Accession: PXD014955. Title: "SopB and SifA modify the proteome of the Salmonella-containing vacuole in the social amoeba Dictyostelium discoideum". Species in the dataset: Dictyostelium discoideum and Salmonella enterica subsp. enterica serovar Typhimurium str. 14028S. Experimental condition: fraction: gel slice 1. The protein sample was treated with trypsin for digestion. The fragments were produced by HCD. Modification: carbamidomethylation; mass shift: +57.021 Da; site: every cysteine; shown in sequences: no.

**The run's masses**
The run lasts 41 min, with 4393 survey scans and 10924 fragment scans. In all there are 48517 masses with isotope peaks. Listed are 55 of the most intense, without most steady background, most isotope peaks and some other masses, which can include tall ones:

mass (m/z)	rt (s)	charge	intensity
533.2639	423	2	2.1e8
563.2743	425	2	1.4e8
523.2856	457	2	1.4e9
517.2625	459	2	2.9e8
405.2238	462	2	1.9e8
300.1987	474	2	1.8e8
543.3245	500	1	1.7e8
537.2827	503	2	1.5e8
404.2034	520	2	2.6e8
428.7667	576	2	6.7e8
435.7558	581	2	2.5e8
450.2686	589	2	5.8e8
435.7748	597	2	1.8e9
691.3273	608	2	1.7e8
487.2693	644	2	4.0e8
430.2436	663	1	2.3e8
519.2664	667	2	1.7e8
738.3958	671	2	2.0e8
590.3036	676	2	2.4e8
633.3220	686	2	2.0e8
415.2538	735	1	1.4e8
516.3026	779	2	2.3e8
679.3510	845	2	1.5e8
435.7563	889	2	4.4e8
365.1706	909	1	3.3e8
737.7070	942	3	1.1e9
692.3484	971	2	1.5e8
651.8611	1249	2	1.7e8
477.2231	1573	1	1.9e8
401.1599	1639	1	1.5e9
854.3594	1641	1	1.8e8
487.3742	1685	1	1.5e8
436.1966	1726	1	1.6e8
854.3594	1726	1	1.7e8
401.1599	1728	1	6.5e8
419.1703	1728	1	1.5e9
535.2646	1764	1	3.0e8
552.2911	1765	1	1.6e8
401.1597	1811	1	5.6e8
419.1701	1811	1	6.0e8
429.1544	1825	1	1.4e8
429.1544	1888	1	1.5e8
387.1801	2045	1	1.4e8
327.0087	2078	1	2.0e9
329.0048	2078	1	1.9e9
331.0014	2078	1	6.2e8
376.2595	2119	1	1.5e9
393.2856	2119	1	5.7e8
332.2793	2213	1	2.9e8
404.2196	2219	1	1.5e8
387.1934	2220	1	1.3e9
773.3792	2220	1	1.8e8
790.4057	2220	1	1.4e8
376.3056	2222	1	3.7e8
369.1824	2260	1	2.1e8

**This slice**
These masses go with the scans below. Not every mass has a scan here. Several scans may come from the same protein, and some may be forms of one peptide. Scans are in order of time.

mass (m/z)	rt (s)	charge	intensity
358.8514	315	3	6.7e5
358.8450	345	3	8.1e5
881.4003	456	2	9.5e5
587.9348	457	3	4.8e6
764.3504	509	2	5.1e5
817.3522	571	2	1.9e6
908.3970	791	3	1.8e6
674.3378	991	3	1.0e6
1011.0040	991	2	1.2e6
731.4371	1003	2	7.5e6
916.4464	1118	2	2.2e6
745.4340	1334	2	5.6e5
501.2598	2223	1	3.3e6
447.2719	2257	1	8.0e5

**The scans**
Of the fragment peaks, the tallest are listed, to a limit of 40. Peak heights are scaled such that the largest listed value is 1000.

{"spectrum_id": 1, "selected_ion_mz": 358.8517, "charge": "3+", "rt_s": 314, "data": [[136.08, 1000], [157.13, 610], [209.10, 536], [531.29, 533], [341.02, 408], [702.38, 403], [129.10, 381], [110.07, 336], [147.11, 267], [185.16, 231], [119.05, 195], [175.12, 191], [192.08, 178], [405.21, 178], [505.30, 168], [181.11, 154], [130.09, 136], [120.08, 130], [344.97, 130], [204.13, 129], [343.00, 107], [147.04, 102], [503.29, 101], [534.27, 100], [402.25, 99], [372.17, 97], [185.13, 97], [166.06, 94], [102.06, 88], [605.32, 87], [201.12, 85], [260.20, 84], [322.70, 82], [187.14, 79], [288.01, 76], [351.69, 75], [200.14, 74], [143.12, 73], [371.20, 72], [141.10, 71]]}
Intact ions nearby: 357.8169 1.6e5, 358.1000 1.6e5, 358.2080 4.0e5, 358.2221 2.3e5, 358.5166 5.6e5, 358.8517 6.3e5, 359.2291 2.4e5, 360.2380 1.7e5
Best hit: YAHPSLSNGK selected as M+1 [99%]
Assigned peaks: 110.07 H immonium, 129.10 y1-H2O, 130.09 y1-NH3, 136.08 Y immonium, 147.11 y1, 204.13 y2, 351.69 y7^2+, 372.17 b3, 405.21 y4, 605.32 y6, 702.38 y7

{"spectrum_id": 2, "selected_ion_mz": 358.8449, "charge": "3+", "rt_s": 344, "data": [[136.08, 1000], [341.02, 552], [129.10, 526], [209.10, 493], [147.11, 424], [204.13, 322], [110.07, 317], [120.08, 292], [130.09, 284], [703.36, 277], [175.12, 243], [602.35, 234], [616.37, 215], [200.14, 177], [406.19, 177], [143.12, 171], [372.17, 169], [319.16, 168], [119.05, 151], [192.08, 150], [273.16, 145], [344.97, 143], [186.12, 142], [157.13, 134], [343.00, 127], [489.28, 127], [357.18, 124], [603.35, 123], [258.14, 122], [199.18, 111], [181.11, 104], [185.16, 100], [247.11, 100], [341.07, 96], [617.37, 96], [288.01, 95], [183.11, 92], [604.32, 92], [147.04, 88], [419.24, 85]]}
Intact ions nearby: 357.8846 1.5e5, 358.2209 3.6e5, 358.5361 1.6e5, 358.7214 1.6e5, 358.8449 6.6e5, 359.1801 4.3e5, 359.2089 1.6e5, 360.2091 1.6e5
Best hit: YAHPSLSN(deam)GK [99%]
Assigned peaks: 110.07 H immonium, 129.10 y1-H2O, 130.09 y1-NH3, 136.08 Y immonium, 147.11 y1, 186.12 y2-H2O, 204.13 y2, 319.16 y3, 372.17 b3, 406.19 y4, 703.36 y7

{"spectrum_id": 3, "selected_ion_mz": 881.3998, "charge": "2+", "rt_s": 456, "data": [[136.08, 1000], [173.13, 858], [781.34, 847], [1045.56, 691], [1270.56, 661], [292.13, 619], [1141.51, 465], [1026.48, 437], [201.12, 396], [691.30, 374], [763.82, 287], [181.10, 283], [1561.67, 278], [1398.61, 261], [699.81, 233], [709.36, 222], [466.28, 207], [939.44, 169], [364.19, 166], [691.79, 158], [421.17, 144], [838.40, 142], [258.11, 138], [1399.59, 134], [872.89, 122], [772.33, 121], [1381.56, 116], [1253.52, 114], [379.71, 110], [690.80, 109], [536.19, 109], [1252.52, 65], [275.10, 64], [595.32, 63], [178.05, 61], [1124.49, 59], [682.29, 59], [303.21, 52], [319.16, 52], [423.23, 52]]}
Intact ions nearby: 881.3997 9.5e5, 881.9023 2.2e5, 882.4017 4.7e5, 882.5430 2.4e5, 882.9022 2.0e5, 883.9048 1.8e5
Best hit: SIYQEDSTENEYRK [99%]
Assigned peaks: 136.08 Y immonium, 173.13 a2, 201.12 b2, 258.11 internal QE, 292.13 internal YQ, 303.21 y2, 364.19 b3, 421.17 internal YQE, 466.28 y3, 536.19 internal YQED, 595.32 y4, 690.80 y11-H2O^2+, 691.30 y11-NH3^2+, 699.81 y11^2+, 709.36 y5, 772.33 y12-H2O^2+, 781.34 y12^2+, 838.40 y6, 872.89 precursor-NH3^2+, 939.44 y7, 1026.48 y8, 1124.49 y9-NH3, 1141.51 y9, 1252.52 y10-H2O, 1253.52 y10-NH3, 1270.56 y10, 1381.56 y11-NH3, 1398.61 y11, 1561.67 y12

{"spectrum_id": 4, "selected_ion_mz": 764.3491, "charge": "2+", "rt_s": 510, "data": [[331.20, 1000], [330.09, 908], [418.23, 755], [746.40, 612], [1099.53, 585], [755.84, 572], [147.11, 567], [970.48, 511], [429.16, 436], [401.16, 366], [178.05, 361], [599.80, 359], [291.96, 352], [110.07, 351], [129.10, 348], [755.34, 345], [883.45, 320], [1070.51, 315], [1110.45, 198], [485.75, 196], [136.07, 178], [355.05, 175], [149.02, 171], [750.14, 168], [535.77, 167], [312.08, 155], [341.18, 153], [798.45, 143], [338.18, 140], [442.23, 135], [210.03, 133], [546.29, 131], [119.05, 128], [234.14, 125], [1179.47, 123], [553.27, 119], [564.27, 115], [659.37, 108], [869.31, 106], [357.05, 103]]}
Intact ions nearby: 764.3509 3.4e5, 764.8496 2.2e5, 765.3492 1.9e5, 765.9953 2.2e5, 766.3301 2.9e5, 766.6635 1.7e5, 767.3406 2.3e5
Best hit: (fo)-EGDVESHSLQSPSK [90%]
Assigned peaks: 110.07 H immonium, 129.10 y1-H2O, 147.11 y1, 234.14 y2, 312.08 b3-H2O, 330.09 b3, 331.20 y3, 338.18 internal HSL, 401.16 a4, 418.23 y4, 429.16 b4, 442.23 y8^2+, 485.75 y9^2+, 546.29 y5, 599.80 y11^2+, 659.37 y6, 746.40 y7, 755.34 precursor-H2O^2+, 755.84 precursor-NH3^2+, 869.31 b8, 883.45 y8, 970.48 y9, 1099.53 y10, 1110.45 b10, 1179.47 b11-H2O

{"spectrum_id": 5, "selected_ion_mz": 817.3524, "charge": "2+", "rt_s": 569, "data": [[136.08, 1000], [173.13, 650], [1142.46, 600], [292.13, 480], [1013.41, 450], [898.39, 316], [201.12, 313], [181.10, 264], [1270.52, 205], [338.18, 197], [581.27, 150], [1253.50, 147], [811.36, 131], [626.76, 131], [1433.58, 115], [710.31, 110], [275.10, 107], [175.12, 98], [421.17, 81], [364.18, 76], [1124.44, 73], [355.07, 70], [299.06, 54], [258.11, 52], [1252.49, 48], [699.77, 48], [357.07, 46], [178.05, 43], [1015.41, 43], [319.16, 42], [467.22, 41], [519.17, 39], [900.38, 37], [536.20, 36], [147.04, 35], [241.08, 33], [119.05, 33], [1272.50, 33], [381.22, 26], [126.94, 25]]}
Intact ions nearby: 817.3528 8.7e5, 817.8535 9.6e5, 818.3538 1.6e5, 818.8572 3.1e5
Against scan 3, this peptide measures about 128.09 Da lighter. Shared peaks include scan 3's b2 and b3. Moved by the same mass: scan 3's y2 to 175.12 (y1 here), y3 to 338.18 (y2 here), y4 to 467.22 (y3 here), y5 to 581.27 (y4 here), y6 to 710.31 (y5 here).
Best hit: SIYQEDSTENEYR [99%]
Assigned peaks: 136.08 Y immonium, 173.13 a2, 175.12 y1, 201.12 b2, 258.11 internal QE, 292.13 internal YQ, 338.18 y2, 364.18 b3, 421.17 internal YQE, 467.22 y3, 536.20 internal YQED, 581.27 y4, 626.76 y10-H2O^2+, 710.31 y5, 811.36 y6, 898.39 y7, 1013.41 y8, 1124.44 y9-H2O, 1142.46 y9, 1253.50 y10-NH3, 1270.52 y10, 1433.58 y11

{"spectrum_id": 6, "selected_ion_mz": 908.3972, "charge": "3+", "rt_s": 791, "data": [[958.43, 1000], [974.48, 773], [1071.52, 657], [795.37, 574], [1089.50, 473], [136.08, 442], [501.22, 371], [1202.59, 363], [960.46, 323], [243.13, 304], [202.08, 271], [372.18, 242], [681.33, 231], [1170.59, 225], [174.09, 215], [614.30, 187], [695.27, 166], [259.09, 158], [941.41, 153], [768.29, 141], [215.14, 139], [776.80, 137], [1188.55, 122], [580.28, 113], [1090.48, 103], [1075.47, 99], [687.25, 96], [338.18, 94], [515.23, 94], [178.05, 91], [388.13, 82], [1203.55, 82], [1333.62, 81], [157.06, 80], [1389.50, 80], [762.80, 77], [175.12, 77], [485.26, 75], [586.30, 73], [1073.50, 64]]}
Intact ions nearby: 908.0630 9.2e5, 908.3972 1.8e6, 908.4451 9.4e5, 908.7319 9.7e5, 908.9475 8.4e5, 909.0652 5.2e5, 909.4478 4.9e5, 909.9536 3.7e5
Best hit: NSTNQSDFHDNEYVIYNTNQYR selected as M+1 [99%]
Assigned peaks: 136.08 Y immonium, 174.09 a2, 175.12 y1, 202.08 b2, 338.18 y2, 580.28 y4, 681.33 y5, 695.27 b12^2+, 768.29 b13-NH3^2+, 776.80 b13^2+, 795.37 y6, 941.41 y7-NH3, 958.43 y7, 1071.52 y8, 1170.59 y9

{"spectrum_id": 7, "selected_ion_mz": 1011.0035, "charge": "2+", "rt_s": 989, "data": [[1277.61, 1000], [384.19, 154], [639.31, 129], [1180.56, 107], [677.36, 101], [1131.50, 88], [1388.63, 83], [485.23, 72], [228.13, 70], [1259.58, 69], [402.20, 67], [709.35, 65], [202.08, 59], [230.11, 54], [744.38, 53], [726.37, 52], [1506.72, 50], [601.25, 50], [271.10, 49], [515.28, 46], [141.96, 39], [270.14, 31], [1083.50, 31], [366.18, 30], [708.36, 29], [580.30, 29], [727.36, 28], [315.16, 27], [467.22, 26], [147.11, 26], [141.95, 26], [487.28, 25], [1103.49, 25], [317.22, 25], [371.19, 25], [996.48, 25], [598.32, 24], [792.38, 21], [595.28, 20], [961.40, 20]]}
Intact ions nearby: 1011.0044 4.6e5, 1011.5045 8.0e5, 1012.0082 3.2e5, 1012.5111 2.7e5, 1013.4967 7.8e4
Best hit: INSSLTQPPSGFDSCLGIK [99%]
Assigned peaks: 147.11 y1, 202.08 internal NS, 228.13 b2, 230.11 internal TQ, 315.16 b3, 317.22 y3, 384.19 b4-H2O, 402.20 b4, 487.28 a5, 515.28 b5, 598.32 b6-H2O, 601.25 internal PPSGFD, 639.31 y12^2+, 677.36 y6, 726.37 b7-H2O, 727.36 b7-NH3, 744.38 b7, 792.38 y7, 996.48 y9, 1083.50 y10, 1180.56 y11, 1277.61 y12, 1388.63 y13-NH3, 1506.72 y14

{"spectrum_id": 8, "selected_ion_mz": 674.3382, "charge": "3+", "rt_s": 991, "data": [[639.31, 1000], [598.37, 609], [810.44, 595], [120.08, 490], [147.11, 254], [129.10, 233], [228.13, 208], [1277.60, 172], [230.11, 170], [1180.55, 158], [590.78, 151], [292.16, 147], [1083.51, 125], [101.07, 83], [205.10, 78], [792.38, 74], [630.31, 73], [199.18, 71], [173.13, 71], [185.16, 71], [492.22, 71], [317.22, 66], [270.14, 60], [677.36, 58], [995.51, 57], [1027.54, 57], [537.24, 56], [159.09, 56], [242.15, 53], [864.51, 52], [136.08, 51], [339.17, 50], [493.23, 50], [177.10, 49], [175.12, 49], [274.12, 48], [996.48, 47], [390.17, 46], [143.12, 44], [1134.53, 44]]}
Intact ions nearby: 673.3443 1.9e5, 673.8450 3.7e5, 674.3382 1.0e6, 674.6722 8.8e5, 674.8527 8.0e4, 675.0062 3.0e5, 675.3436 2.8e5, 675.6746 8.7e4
Same neutral mass as scan 7, in a different charge state and at about the same time. Recurring here: that scan's y1, y3, y6, y9, y10, y11, y12 and y12^2+.
Best hit: INSSLTQPPSGFDSCLGIK [90%]
Assigned peaks: 101.07 Q immonium, 120.08 F immonium, 129.10 y1-H2O, 147.11 y1, 177.10 internal GF-CO, 205.10 internal GF, 228.13 b2, 230.11 internal TQ, 274.12 internal CL, 317.22 y3, 339.17 internal PPSG, 590.78 y11^2+, 630.31 y12-H2O^2+, 639.31 y12^2+, 677.36 y6, 996.48 y9, 1083.51 y10, 1180.55 y11, 1277.60 y12

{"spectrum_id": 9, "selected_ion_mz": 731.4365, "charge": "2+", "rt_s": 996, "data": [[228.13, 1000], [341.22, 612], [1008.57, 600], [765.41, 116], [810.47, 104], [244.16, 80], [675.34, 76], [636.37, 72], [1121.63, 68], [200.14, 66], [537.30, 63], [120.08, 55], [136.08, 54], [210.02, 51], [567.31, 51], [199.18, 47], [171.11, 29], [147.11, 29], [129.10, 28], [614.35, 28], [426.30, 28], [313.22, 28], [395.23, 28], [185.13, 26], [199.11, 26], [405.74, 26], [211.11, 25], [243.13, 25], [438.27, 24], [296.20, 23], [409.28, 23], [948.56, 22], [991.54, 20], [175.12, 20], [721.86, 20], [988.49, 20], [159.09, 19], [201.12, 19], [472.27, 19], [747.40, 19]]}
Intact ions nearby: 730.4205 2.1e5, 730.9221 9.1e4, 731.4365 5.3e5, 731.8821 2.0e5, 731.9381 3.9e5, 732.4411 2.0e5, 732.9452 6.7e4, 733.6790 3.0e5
Best hit: LNIIPTPVAAVEPK [99%]
Assigned peaks: 129.10 y1-H2O, 147.11 y1, 171.11 internal VA, 199.11 internal PT, 200.14 a2, 211.11 b2-NH3, 228.13 b2, 244.16 y2, 313.22 a3, 341.22 b3, 395.23 internal PTPV, 405.74 y8^2+, 438.27 internal NIIP, 472.27 y4, 537.30 internal PTPVAA, 567.31 internal PVAAVE, 614.35 y6, 810.47 y8, 991.54 y10-NH3, 1008.57 y10

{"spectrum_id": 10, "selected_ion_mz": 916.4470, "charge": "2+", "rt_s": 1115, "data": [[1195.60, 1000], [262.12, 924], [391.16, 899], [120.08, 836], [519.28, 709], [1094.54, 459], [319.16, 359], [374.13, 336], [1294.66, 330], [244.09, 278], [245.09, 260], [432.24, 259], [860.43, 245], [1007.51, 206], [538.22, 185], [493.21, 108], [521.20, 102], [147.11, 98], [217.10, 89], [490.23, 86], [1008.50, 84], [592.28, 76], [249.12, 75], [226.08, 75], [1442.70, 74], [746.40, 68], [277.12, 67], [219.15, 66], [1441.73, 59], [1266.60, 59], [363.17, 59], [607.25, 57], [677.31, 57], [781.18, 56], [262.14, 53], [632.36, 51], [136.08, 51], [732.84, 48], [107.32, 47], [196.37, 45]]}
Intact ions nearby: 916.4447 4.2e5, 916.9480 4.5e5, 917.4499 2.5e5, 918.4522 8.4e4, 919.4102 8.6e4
Best hit: FNEFVTSFNNISIGDK [99%]
Assigned peaks: 120.08 F immonium, 147.11 y1, 226.08 internal NE-H2O, 244.09 internal NE, 245.09 b2-NH3, 249.12 internal EF-CO, 262.12 b2, 262.14 y2, 277.12 internal EF, 319.16 y3, 363.17 a3, 374.13 b3-NH3, 391.16 b3, 432.24 y4, 490.23 internal NEFV, 519.28 y5, 521.20 b4-NH3, 538.22 b4, 632.36 y6, 746.40 y7, 860.43 y8, 1007.51 y9, 1094.54 y10, 1195.60 y11, 1294.66 y12, 1441.73 y13

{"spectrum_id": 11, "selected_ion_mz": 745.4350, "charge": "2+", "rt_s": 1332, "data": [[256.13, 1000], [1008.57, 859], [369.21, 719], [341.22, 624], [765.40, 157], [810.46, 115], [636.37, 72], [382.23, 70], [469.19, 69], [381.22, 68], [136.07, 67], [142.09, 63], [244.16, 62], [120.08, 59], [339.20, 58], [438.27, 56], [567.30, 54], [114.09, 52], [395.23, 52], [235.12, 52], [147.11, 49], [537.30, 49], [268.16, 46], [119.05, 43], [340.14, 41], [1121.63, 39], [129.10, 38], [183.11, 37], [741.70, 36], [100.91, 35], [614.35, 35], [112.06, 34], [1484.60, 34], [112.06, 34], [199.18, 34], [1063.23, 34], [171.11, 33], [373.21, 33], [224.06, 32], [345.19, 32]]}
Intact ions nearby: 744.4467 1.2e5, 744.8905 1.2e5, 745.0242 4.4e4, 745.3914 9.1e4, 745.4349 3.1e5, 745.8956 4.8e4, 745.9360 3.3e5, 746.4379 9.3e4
Relative to scan 9, this peptide measures about 28.00 Da heavier. Recurring here: that scan's y1, y2, y6, y8 and y10. Moved by the same mass: that scan's b2 to 256.13, b3 to 369.21.
Best hit: (fo)-LNIIPTPVAAVEPK [90%]
Assigned peaks: 114.09 a1, 129.10 y1-H2O, 142.09 b1, 147.11 y1, 171.11 internal VA, 244.16 y2, 256.13 b2, 268.16 internal PVA, 339.20 internal PVAA, 341.22 a3, 369.21 b3, 373.21 y3, 395.23 internal PTPV, 537.30 internal PTPVAA, 614.35 y6, 810.46 y8, 1008.57 y10

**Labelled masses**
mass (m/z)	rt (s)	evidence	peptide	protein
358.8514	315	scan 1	YAHPSLSNGK selected as M+1	Poly [ADP-ribose] polymerase (Q54HY5)
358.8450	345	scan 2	YAHPSLSN(deam)GK	Poly [ADP-ribose] polymerase (Q54HY5)
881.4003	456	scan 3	SIYQEDSTENEYRK	Poly [ADP-ribose] polymerase (Q54HY5)
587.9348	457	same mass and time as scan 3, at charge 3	SIYQEDSTENEYRK	Poly [ADP-ribose] polymerase (Q54HY5)
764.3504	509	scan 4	(fo)-EGDVESHSLQSPSK	Poly [ADP-ribose] polymerase (Q54HY5)
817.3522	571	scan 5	SIYQEDSTENEYR	Poly [ADP-ribose] polymerase (Q54HY5)
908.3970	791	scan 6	NSTNQSDFHDNEYVIYNTNQYR selected as M+1	Poly [ADP-ribose] polymerase (Q54HY5)
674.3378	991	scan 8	INSSLTQPPSGFDSCLGIK	Poly [ADP-ribose] polymerase (Q54HY5)
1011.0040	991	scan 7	INSSLTQPPSGFDSCLGIK	Poly [ADP-ribose] polymerase (Q54HY5)
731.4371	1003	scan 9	LNIIPTPVAAVEPK	Poly [ADP-ribose] polymerase (Q54HY5)
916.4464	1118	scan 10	FNEFVTSFNNISIGDK	Poly [ADP-ribose] polymerase (Q54HY5)
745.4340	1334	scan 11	(fo)-LNIIPTPVAAVEPK	Poly [ADP-ribose] polymerase (Q54HY5)
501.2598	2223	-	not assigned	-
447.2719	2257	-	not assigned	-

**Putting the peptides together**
- Scans 1, 2, 3, 4, 5, 6, 7, 8, 9, 10 and 11: 8 peptides of Poly [ADP-ribose] polymerase (DDB_G0289141, Q54HY5). These scans cover residues 528-541, 595-604, 623-641, 643-664, 698-711 and 763-792 of its 1803 residues.